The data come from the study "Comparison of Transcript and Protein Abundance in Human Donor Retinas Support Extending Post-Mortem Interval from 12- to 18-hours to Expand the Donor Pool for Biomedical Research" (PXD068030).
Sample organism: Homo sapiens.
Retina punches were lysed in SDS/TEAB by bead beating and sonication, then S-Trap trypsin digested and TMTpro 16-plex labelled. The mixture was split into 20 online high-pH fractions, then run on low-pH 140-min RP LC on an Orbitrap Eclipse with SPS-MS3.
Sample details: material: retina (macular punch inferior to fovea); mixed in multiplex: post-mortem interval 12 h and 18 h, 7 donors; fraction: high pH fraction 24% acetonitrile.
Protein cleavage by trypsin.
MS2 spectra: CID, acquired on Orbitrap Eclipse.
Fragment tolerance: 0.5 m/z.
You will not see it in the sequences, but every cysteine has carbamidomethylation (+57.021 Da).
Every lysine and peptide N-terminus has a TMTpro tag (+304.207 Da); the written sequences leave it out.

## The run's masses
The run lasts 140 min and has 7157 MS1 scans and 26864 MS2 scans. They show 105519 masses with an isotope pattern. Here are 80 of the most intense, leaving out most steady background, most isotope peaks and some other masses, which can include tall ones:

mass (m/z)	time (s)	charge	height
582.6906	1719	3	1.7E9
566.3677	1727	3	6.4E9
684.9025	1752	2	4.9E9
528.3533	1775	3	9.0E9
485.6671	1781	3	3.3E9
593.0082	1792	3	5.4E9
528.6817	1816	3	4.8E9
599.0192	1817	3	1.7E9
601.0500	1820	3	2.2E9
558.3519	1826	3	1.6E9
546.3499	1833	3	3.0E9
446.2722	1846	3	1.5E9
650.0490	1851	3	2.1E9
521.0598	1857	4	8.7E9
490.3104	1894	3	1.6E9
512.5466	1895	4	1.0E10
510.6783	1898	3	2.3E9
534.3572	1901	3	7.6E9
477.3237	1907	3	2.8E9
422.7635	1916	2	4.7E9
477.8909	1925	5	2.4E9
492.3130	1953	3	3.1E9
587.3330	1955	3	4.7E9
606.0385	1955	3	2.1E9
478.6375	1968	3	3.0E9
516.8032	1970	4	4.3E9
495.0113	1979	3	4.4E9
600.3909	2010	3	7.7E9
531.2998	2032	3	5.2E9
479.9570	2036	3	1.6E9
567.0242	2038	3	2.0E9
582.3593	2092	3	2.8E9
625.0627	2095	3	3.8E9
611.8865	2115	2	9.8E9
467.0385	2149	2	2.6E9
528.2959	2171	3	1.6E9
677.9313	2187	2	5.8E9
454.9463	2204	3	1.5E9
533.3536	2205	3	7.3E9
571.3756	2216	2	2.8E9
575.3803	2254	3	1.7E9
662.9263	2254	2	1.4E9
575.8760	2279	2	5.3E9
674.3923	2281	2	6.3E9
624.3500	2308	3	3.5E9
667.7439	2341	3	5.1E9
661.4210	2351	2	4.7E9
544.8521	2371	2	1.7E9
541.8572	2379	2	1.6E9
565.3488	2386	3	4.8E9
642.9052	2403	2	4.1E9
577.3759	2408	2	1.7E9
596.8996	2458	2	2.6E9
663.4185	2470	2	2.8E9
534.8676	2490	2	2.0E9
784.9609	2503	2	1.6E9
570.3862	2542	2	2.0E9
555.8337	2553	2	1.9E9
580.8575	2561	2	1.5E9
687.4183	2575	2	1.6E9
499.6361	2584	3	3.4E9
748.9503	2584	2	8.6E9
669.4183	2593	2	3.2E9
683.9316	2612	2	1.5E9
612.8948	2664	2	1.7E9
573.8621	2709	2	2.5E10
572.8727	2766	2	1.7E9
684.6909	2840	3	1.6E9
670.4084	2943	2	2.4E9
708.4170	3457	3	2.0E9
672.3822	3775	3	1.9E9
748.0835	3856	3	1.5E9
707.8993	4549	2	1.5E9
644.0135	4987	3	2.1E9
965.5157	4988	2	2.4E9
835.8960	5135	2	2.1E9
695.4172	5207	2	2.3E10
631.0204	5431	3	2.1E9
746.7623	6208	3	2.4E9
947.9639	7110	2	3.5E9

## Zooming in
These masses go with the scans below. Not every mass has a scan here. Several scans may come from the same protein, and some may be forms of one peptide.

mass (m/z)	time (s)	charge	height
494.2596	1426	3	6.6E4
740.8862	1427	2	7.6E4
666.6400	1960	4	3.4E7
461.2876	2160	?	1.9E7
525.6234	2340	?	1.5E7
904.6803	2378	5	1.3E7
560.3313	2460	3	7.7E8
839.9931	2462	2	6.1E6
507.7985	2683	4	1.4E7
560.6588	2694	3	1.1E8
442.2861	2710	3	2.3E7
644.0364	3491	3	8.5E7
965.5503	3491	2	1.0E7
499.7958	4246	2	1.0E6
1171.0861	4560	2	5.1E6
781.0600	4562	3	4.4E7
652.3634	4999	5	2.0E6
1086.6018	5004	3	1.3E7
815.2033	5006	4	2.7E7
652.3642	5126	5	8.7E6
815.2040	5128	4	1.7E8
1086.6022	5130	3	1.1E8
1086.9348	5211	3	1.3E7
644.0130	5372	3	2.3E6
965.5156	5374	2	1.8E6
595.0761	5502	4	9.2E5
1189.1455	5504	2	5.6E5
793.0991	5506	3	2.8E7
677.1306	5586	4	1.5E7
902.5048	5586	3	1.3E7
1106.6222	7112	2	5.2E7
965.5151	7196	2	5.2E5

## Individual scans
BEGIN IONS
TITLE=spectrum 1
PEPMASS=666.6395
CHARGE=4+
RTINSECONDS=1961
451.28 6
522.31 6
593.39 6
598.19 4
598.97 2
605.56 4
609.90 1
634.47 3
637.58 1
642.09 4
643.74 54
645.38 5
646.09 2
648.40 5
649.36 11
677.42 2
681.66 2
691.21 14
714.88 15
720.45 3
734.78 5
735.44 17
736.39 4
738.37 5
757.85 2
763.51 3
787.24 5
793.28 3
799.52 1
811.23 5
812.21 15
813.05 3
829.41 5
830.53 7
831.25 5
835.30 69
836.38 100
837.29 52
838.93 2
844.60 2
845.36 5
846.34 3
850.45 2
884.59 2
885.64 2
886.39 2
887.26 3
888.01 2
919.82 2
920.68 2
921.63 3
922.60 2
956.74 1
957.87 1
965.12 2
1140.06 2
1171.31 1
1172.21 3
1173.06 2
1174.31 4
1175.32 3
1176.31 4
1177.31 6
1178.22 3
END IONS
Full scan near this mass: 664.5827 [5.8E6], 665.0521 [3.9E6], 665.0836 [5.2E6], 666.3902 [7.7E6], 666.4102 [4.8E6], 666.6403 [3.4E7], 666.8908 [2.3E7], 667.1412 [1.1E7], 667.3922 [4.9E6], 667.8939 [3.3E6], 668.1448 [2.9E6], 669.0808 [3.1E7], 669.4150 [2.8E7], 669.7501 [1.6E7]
Peak identities:
- y1, 451.28
- y2, 522.31
- y3, 593.39
- y5, 735.44
- y7^2, 642.09
- b3, 634.47
- b9^3, 643.74
- b7^2 or b11^3, 691.21
- y5 13C, 736.39
Best match: AEEKEGEKDAAAAK (0.99)

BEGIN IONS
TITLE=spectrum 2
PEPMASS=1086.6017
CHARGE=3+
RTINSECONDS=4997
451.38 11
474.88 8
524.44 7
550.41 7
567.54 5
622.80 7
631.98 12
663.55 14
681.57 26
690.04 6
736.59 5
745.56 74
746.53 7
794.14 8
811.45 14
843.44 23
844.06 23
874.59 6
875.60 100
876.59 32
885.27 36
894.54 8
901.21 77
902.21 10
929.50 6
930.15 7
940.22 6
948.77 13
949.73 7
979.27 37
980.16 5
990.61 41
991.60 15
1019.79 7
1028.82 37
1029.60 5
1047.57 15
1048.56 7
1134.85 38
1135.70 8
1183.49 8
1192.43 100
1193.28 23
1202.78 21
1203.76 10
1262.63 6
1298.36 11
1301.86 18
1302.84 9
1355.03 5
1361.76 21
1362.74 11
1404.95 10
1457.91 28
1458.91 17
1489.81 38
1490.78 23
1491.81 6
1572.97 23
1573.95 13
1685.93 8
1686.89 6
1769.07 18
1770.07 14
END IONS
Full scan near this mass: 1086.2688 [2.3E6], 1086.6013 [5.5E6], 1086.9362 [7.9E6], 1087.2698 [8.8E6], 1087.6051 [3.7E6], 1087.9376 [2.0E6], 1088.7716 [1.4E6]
Peak identities:
- y1, 451.38
- y2, 550.41
- y3, 663.55
- y5, 875.60
- y6, 990.61
- y8, 1202.78
- y9, 1301.86
- y11, 1457.91
- y12, 1572.97
- y14, 1769.07
- y14^2, 885.27
- b4, 811.45
- b5^2, 474.88
- b6, 1047.57
- b6^2, 524.44
- b8, 1262.63
- b8^2, 631.98
- b9, 1361.76
- b9^2, 681.57
- b10, 1489.81
- b10^2, 745.56
- b11^2, 794.14
- b12, 1685.93
- b12^2, 843.44
- b13^2, 901.21
- b14^2, 929.50
- b15^2, 979.27
- b16^2, 1028.82
- b18^2, 1134.85
- b19^2, 1192.43
- b21^2, 1298.36
- b22^2, 1355.03
- y15-H2O^2, 940.22
- y5 13C, 876.59
- y6 13C, 991.60
- b6 13C, 1048.56
- y8 13C, 1203.76
- y9 13C, 1302.84
- b9 13C, 1362.74
- y11 13C, 1458.91
- b10 13C, 1490.78
- y12 13C, 1573.95
- b12 13C, 1686.89
- y14 13C, 1770.07
Best match: DYIDHVSQVQPVDGVVLVDPDLVK (0.99)

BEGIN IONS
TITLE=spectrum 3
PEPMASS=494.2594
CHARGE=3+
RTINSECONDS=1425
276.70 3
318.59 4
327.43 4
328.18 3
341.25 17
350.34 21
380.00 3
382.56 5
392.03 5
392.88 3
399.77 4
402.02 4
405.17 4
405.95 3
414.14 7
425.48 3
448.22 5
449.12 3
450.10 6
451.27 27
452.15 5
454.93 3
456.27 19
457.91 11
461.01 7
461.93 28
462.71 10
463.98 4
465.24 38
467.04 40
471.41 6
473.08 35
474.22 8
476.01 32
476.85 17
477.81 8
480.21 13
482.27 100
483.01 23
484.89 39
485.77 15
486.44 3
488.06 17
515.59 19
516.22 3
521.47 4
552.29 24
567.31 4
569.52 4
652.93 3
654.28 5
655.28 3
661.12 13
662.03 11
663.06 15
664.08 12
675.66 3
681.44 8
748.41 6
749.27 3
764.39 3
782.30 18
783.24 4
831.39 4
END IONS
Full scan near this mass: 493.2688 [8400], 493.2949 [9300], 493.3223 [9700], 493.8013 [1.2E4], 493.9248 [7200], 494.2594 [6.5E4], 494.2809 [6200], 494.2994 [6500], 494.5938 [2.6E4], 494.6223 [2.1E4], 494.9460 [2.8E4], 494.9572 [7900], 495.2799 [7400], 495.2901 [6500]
Peak identities:
- y1, 451.27
- y2, 552.29
- y3^2, 350.34
- y4^2, 414.14
- y5^2, 457.91
- b2, 567.31
- b3, 654.28
- b4, 782.30
- b5^2, 465.24
- y3-H2O, 681.44
- b5-H2O^2, 456.27
- b6^2 or y6^2, 515.59
- b4 13C, 783.24
Best match: M[+15.9949]DSQM[+15.9949]TK (0.99)

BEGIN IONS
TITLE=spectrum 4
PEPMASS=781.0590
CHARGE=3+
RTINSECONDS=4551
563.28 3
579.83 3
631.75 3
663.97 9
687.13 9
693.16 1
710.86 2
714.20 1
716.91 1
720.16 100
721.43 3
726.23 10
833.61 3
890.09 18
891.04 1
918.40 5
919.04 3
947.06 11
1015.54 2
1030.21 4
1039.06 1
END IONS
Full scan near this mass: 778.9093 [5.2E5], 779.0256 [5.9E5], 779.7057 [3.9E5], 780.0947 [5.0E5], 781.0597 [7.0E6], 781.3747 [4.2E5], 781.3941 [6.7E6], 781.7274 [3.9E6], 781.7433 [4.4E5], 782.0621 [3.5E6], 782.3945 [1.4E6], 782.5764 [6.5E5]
Peak identities:
- y6, 563.28
- y10, 1015.54
- b7^2, 579.83
- b9^2, 663.97
- b12^2, 833.61
- b13^2, 890.09
- b15^2, 947.06
- b17-H2O^2, 1030.21
Best match: THTCPPCPAPELLGGPSVF (0.90)

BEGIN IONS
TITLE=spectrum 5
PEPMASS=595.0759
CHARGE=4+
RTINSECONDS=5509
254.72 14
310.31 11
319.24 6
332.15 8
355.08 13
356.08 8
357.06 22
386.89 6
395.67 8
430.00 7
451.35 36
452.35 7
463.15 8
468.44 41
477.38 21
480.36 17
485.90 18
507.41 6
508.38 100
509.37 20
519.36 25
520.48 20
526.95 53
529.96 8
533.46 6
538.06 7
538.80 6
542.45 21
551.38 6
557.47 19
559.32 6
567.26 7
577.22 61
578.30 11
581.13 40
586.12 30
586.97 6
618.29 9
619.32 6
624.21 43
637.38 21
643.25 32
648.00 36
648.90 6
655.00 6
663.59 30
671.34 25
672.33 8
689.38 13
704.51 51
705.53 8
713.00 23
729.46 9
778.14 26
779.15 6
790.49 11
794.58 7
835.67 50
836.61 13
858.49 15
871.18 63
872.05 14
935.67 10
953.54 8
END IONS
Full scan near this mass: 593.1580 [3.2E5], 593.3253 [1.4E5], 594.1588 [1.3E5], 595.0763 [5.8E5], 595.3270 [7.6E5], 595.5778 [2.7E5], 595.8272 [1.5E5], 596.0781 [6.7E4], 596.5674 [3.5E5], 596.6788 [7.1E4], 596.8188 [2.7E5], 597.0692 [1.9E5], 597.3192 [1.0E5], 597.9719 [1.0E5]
Peak identities:
- y1, 451.35
- y2, 508.38
- y2^2, 254.72
- y3, 637.38
- y3^2, 319.24
- y6^2, 485.90
- y7^2, 542.45
- y9^2, 663.59
- y10^2, 713.00
- y11^2, 794.58
- b4, 689.38
- b5, 790.49
- b9^2, 648.00
- b10^2, 704.51
- b11^2, 778.14
- b12^2, 835.67
- b13^2, 871.18
- b4-H2O, 671.34
- b14^2 or b6-H2O, 935.67
- y1 13C, 452.35
- y2 13C, 509.37
- b4-H2O 13C, 672.33
Best match: VGEVTYVELLM[+15.9949]DAEGK (0.99)

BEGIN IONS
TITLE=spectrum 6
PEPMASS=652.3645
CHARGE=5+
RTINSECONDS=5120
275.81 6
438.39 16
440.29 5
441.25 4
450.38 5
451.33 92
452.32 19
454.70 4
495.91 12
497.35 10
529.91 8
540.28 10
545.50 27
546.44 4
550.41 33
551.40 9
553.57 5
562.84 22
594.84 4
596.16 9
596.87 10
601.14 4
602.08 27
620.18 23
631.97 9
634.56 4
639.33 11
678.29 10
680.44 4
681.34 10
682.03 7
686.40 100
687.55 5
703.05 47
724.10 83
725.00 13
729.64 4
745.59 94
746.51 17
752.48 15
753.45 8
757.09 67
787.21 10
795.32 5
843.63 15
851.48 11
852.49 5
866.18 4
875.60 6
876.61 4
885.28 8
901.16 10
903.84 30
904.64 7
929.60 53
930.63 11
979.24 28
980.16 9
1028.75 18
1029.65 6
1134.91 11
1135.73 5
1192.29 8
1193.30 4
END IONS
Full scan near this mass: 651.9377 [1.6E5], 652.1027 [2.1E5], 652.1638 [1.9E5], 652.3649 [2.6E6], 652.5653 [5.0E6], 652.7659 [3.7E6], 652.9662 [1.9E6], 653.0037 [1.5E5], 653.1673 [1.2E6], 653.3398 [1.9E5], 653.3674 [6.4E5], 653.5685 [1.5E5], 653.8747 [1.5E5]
Same neutral mass as scan 2, at another charge, but 2 min later. Shared peaks include that scan's b15^2, b16^2, b18^2, b19^2, y1, y2, y5 and y14^2.
Peak identities:
- y1, 451.33
- y2, 550.41
- y2^2, 275.81
- y5, 875.60
- y5^2, 438.39
- y6^2, 495.91
- y7^2, 545.50
- y8^2, 602.08
- y11^2, 729.64
- y12^2, 787.21
- y14^2, 885.28
- b8^2, 631.97
- b9^2, 681.34
- b10^2, 745.59
- b12^2, 843.63
- b13^2, 901.16
- b14^2, 929.60
- b15^2, 979.24
- b16^2, 1028.75
- b18^2, 1134.91
- b19^2, 1192.29
- b3-H2O, 678.29
- y1 13C, 452.32
- y2 13C, 551.40
- y5 13C, 876.61
Best match: DYIDHVSQVQPVDGVVLVDPDLVK (0.99)

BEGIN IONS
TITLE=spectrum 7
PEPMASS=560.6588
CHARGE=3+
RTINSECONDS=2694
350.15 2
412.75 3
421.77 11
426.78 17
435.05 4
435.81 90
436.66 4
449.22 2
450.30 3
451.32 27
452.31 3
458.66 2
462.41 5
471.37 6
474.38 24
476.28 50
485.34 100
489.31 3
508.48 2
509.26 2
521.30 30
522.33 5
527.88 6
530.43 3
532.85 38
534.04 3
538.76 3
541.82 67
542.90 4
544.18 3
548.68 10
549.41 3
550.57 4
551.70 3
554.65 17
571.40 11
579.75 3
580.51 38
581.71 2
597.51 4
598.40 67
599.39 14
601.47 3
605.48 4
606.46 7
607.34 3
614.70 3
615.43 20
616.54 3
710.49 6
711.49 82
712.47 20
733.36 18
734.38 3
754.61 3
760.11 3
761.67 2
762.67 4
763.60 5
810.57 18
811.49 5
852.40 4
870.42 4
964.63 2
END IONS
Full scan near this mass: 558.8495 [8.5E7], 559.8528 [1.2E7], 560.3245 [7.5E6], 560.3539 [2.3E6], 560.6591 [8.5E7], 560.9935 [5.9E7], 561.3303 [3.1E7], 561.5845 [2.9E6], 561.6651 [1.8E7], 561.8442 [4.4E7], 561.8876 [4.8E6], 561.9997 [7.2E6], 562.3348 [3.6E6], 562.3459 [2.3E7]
Peak identities:
- y1, 451.32
- y2, 598.40
- y3, 711.49
- y4, 810.57
- y5^2, 474.38
- y7^2, 580.51
- b2, 521.30
- b4, 733.36
- b5, 870.42
- b5^2, 435.81
- b6^2, 485.34
- b7^2, 541.82
- b8^2, 615.43
- b5-H2O, 852.40
- b5-H2O^2, 426.78
- b6-H2O^2, 476.28
- b7-H2O^2, 532.85
- precursor-H2O^3, 554.65
- y1 13C, 452.31
- b2 13C, 522.33
- y2 13C, 599.39
- y3 13C, 712.47
- b4 13C, 734.38
- y4 13C, 811.49
Best match: SEPN[+0.9840]HVIFK (0.98)

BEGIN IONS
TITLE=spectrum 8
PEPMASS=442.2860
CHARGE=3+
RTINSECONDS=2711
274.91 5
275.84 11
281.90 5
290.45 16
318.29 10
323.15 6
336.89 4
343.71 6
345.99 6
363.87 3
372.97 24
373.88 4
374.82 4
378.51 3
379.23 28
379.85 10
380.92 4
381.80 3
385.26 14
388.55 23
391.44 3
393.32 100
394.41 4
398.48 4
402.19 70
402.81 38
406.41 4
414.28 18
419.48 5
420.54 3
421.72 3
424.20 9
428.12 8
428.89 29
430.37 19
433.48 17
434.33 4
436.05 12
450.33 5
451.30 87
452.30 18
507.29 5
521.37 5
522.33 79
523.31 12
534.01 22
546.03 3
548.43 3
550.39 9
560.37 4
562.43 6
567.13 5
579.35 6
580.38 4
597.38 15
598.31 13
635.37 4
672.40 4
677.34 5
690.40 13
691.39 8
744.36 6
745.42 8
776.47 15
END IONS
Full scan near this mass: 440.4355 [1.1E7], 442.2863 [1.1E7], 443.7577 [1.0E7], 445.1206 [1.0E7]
Peak identities: -
Best match: no peptide assigned

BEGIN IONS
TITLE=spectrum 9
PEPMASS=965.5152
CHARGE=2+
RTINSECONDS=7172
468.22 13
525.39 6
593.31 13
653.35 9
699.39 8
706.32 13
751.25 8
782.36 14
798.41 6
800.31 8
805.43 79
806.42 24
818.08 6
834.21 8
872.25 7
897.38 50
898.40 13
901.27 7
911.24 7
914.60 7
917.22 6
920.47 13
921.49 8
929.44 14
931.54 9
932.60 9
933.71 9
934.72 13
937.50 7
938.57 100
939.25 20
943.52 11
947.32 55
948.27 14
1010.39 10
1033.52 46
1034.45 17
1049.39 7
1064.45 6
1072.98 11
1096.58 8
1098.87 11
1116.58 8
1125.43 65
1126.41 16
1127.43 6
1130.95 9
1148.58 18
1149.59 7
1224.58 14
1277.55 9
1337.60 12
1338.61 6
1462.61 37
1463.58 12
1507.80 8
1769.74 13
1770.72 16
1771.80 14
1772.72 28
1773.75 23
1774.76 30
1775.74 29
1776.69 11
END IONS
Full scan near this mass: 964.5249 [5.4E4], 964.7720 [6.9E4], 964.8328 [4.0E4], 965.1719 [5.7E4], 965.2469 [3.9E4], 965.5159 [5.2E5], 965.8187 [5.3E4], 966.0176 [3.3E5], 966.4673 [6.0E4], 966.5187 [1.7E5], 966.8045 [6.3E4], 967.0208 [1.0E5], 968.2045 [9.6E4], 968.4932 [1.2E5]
Peak identities:
- y5, 593.31
- y6, 706.32
- y7, 805.43
- y8, 920.47
- y9, 1033.52
- y10, 1148.58
- y11, 1277.55
- y13, 1462.61
- b1, 468.22
- b2, 525.39
- b3, 653.35
- b4, 782.36
- b5, 897.38
- b6, 1010.39
- b7, 1125.43
- b8, 1224.58
- b9, 1337.60
- b11, 1507.80
- y7 13C, 806.42
- b5 13C, 898.40
- y8 13C, 921.49
- y9 13C, 1034.45
- b7 13C, 1126.41
- y10 13C, 1149.59
- b9 13C, 1338.61
- y13 13C, 1463.58
Best match: YGQEDIDVIGLTFR (0.99)

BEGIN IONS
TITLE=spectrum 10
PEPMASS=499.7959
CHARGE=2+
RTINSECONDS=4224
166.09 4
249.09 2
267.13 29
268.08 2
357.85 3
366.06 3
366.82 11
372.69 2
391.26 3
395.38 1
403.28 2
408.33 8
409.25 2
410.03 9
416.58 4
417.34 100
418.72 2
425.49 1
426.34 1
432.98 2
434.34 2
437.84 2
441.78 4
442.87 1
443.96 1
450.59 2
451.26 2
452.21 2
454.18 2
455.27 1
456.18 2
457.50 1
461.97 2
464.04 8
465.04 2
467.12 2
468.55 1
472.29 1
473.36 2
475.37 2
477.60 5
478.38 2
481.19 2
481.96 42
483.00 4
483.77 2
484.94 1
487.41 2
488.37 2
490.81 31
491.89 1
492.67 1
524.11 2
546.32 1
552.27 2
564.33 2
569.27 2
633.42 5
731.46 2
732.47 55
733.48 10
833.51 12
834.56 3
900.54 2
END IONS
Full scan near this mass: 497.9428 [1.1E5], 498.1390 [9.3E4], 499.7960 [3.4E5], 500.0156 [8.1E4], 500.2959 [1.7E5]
Peak identities:
- y1, 166.09
- y2, 267.13
- y3, 366.06
- b2, 475.37
- b4, 633.42
- b5, 732.47
- b6, 833.51
- precursor-H2O^2, 490.81
- b5 13C, 733.48
- b6 13C, 834.56
Best match: GIGTVTF (0.98)

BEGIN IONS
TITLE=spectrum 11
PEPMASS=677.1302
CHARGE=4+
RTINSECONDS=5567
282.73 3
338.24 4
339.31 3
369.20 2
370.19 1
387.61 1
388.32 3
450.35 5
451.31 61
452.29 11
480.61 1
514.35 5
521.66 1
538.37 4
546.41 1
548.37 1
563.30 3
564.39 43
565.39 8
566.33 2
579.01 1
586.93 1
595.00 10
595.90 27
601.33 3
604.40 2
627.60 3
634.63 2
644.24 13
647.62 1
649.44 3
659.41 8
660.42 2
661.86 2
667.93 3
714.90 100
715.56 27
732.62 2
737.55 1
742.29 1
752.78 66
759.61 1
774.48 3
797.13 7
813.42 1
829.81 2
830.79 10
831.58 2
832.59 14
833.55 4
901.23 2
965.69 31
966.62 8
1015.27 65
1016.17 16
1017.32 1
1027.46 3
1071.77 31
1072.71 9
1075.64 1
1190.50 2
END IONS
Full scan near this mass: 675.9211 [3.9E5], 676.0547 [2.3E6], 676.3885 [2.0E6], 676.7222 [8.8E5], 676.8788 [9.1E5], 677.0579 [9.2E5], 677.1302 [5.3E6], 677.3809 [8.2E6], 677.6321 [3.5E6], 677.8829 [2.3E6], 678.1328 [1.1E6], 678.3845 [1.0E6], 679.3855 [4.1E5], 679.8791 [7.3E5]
Peak identities:
- y1, 451.31
- y2, 564.39
- y2^2, 282.73
- b5, 774.48
- b9^2, 595.00
- b12^2, 797.13
- b13^2, 832.59
- b14^2, 901.23
- b15^2, 965.69
- b16^2, 1015.27
- b17^2, 1071.77
- y1 13C, 452.29
- y2 13C, 565.39
Best match: VEAAVGEDLFQEAHEVILK (0.99)

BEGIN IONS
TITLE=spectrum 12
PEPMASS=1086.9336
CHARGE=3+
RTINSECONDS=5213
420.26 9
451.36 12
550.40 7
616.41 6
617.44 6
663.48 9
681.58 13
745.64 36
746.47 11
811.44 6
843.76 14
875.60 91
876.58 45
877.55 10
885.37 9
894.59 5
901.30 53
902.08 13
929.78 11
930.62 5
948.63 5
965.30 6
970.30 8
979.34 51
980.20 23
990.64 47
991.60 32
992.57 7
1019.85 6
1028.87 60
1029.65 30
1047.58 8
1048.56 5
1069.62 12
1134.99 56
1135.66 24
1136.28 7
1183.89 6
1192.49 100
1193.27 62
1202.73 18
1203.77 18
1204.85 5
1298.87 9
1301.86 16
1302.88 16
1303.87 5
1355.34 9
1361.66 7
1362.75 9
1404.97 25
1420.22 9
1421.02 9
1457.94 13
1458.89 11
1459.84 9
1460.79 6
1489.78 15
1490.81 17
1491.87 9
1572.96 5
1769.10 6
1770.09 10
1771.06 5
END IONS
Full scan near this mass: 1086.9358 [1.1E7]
Peak identities:
- y1, 451.36
- y2, 550.40
- y3, 663.48
- y5, 875.60
- y6, 990.64
- y8, 1202.73
- y9, 1301.86
- y11, 1457.94
- y12, 1572.96
- y14, 1769.10
- y14^2, 885.37
- y23^2, 1420.22
- b1, 420.26
- b4, 811.44
- b5, 948.63
- b6, 1047.58
- b9, 1361.66
- b9^2, 681.58
- b10, 1490.81
- b13^2, 901.30
- b15^2, 979.34
- b16^2, 1028.87
- b18^2, 1134.99
- b19^2, 1192.49
- b21^2, 1298.87
- b22^2, 1355.34
- b23^2, 1404.97
- b19-H2O^2, 1183.89
- y5 13C, 876.58
- y6 13C, 991.60
- b6 13C, 1048.56
- y9 13C, 1302.88
- y11 13C, 1458.89
- b10 13C, 1491.87
Best match: DYIDHVSQVQ[+0.9840]PVDGVVLVDPDLVK (0.35); or DYIDHVSQ[+0.9840]VQPVDGVVLVDPDLVK (0.30)
The site of the modification is ambiguous.

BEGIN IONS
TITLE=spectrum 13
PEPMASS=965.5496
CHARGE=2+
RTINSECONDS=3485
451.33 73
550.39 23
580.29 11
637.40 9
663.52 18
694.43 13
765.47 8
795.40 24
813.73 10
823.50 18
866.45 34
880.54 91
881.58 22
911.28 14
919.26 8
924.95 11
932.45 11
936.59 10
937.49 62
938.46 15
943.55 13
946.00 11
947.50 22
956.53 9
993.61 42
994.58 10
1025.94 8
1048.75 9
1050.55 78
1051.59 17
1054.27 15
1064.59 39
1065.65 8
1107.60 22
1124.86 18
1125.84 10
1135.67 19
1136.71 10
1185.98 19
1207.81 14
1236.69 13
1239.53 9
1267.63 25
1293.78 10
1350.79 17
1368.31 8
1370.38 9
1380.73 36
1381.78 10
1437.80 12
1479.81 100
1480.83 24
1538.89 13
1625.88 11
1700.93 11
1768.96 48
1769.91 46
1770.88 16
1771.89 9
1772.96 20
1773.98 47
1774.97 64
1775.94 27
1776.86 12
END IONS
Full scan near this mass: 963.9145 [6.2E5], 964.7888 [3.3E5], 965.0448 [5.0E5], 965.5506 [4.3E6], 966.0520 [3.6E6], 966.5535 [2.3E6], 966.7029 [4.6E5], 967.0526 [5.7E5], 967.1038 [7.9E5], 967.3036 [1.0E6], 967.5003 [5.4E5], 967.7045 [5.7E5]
Peak identities:
- y1, 451.33
- y2, 550.39
- y3, 663.52
- y4, 823.50
- y5, 880.54
- y6, 993.61
- y7, 1064.59
- y8, 1135.67
- y9, 1236.69
- y10, 1293.78
- y11, 1350.79
- y12, 1437.80
- y13, 1538.89
- b3, 580.29
- b4, 637.40
- b5, 694.43
- b6, 795.40
- b7, 866.45
- b8, 937.49
- b9, 1050.55
- b10, 1107.60
- b11, 1267.63
- b12, 1380.73
- b13, 1479.81
- precursor-H2O^2, 956.53
- y5 13C, 881.58
- b8 13C, 938.46
- y6 13C, 994.58
- b9 13C, 1051.59
- y7 13C, 1065.65
- y8 13C, 1136.71
- b12 13C, 1381.78
- b13 13C, 1480.83
Best match: STSGGTAALGCLVK (0.99)

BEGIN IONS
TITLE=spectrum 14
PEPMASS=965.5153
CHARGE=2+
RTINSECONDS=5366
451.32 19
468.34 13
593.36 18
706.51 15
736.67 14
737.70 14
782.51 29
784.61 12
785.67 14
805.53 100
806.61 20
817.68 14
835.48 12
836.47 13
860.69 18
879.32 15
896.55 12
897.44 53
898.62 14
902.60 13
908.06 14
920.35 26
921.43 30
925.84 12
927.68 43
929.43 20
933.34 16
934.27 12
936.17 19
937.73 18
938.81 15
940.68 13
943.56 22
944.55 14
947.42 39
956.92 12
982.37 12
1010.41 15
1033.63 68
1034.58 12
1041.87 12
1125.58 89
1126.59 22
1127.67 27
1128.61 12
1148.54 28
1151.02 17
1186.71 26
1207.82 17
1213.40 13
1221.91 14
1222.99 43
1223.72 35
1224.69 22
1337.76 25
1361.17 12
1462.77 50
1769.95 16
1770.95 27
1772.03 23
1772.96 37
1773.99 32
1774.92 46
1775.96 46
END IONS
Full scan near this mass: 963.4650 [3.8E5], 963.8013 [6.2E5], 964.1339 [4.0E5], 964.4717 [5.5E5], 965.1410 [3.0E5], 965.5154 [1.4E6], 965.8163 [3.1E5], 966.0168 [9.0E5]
The same precursor as scan 9, but 30 min earlier. Shared peaks include that scan's b7, b9, y5, y6, y7, y9, y10 and y13.
Peak identities:
- y5, 593.36
- y6, 706.51
- y7, 805.53
- y9, 1033.63
- y10, 1148.54
- y13, 1462.77
- b1, 468.34
- b4, 782.51
- b5, 897.44
- b6, 1010.41
- b7, 1125.58
- b9, 1337.76
- y7 13C, 806.61
- b5 13C, 898.62
- y9 13C, 1034.58
- b7 13C, 1126.59
Best match: YGQEDIDVIGLTFR (0.99)

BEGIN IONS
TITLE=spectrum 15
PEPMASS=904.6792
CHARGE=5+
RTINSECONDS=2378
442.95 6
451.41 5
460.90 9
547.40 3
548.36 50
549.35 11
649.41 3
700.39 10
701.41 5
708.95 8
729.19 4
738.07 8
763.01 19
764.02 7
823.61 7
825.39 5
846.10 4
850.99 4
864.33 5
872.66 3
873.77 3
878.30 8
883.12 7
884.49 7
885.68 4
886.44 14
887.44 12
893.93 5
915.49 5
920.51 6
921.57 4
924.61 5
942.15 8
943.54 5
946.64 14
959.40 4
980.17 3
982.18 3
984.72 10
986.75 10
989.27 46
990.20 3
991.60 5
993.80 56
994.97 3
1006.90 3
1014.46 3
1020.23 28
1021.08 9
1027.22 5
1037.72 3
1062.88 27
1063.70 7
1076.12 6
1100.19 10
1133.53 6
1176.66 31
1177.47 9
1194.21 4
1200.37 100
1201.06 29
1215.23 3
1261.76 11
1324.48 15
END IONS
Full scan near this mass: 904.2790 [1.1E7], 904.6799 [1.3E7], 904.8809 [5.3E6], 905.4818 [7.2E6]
Peak identities:
- y1, 451.41
- y2, 548.36
- y3, 649.41
- y5, 823.61
- y6, 920.51
- y6^2, 460.90
- b10^2, 763.01
- b17^2, 1062.88
- b23^3, 1020.23
- b28^3, 1176.66
- b29^3, 1200.37
- y21-H2O^2 or b33^3, 1324.48
- y2 13C, 549.35
- y6 13C, 921.57
Best match: SDGAPASDSKPGSSEAAPSSKETPAATEAPSSTPK as its M+2 isotope (0.90)

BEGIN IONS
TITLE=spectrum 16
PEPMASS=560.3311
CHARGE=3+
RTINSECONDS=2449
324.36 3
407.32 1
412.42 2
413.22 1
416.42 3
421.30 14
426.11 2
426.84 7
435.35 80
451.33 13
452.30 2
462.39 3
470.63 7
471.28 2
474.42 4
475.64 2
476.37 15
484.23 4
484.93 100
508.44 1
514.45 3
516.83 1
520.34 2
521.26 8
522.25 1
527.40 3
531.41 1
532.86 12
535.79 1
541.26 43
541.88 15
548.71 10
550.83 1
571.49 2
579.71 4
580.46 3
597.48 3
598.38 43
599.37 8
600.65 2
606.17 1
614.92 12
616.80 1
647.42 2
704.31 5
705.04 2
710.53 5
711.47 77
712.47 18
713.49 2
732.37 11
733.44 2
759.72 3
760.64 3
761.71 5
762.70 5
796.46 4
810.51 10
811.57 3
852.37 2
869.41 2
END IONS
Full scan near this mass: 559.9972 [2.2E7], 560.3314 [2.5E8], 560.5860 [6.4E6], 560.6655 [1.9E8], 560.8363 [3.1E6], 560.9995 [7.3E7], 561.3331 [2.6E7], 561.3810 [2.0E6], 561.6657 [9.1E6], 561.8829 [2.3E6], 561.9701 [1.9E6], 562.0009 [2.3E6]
Compared with scan 7, the neutral mass is about 0.98 Da lighter. The peaks in common include scan 7's b2, b5^2, b6^2, y1, y2, y3, y4 and y5^2.
Peak identities:
- y1, 451.33
- y2, 598.38
- y3, 711.47
- y4, 810.51
- y5^2, 474.42
- b2, 521.26
- b4, 732.37
- b5, 869.41
- b5^2, 435.35
- b6^2, 484.93
- b7^2, 541.26
- b8^2, 614.92
- y1 13C, 452.30
- b2 13C, 522.25
- y2 13C, 599.37
- y3 13C, 712.47
- b4 13C, 733.44
- y4 13C, 811.57
Best match: SEPNHVIFK (0.99)

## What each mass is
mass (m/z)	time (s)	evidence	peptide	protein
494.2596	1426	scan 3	M[+15.9949]DSQM[+15.9949]TK	STX1B
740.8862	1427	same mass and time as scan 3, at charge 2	M[+15.9949]DSQM[+15.9949]TK	STX1B
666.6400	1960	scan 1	AEEKEGEKDAAAAK	BASP1
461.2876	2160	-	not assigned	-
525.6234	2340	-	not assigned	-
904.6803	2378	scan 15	SDGAPASDSKPGSSEAAPSSKETPAATEAPSSTPK as its M+2 isotope	BASP1
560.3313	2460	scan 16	SEPNHVIFK	SAG
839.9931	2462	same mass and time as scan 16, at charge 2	SEPNHVIFK	SAG
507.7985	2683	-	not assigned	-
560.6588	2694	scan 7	SEPN[+0.9840]HVIFK	SAG
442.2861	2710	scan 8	not assigned	-
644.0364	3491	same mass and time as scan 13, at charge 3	STSGGTAALGCLVK	Immunoglobulin gamma-1 heavy chain (P0DOX5) (or a close relative)
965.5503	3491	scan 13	STSGGTAALGCLVK	Immunoglobulin gamma-1 heavy chain (P0DOX5) (or a close relative)
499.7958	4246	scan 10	GIGTVTF	HNRNPM
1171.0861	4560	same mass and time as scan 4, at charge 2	THTCPPCPAPELLGGPSVF	Immunoglobulin gamma-1 heavy chain (P0DOX5) (or a close relative)
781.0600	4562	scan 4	THTCPPCPAPELLGGPSVF	Immunoglobulin gamma-1 heavy chain (P0DOX5) (or a close relative)
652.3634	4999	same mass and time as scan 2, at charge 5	DYIDHVSQVQPVDGVVLVDPDLVK	SAG
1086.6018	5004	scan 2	DYIDHVSQVQPVDGVVLVDPDLVK	SAG
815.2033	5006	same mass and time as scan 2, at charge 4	DYIDHVSQVQPVDGVVLVDPDLVK	SAG
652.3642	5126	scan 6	DYIDHVSQVQPVDGVVLVDPDLVK	SAG
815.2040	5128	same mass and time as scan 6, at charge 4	DYIDHVSQVQPVDGVVLVDPDLVK	SAG
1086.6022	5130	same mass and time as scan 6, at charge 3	DYIDHVSQVQPVDGVVLVDPDLVK	SAG
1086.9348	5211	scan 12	DYIDHVSQVQ[+0.9840]PVDGVVLVDPDLVK (only a guess)	SAG, if the peptide is right
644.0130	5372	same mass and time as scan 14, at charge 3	YGQEDIDVIGLTFR	SAG
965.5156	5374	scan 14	YGQEDIDVIGLTFR	SAG
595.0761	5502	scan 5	VGEVTYVELLM[+15.9949]DAEGK	HNRNPM
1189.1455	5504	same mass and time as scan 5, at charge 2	VGEVTYVELLM[+15.9949]DAEGK	HNRNPM
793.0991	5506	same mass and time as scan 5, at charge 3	VGEVTYVELLM[+15.9949]DAEGK	HNRNPM
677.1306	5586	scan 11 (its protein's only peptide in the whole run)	VEAAVGEDLFQEAHEVILK	GSTT1 (rests on one peptide)
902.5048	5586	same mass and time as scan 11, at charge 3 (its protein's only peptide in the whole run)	VEAAVGEDLFQEAHEVILK	GSTT1 (rests on one peptide)
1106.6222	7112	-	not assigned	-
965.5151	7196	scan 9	YGQEDIDVIGLTFR	SAG

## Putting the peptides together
- Scans 1 and 15: 2 peptides of Brain acid soluble protein 1 (BASP1, P80723). These scans cover residues 66-79 and 164-198 of its 227 residues.
- Scans 2, 6, 7, 9, 14 and 16: 3 peptides of S-arrestin (SAG, P10523). These scans cover residues 10-18, 34-57 and 71-84 of its 405 residues. Scan 12 may belong here too.
- Scans 4 and 13: 2 peptides of Immunoglobulin gamma-1 heavy chain (P0DOX5). These scans cover residues 136-149 and 225-243 of its 449 residues. Each could also come from a close relative.
- Scans 5 and 10: 2 peptides of Heterogeneous nuclear ribonucleoprotein M (HNRNPM, P52272). These scans cover residues 95-110 and 245-251 of its 730 residues.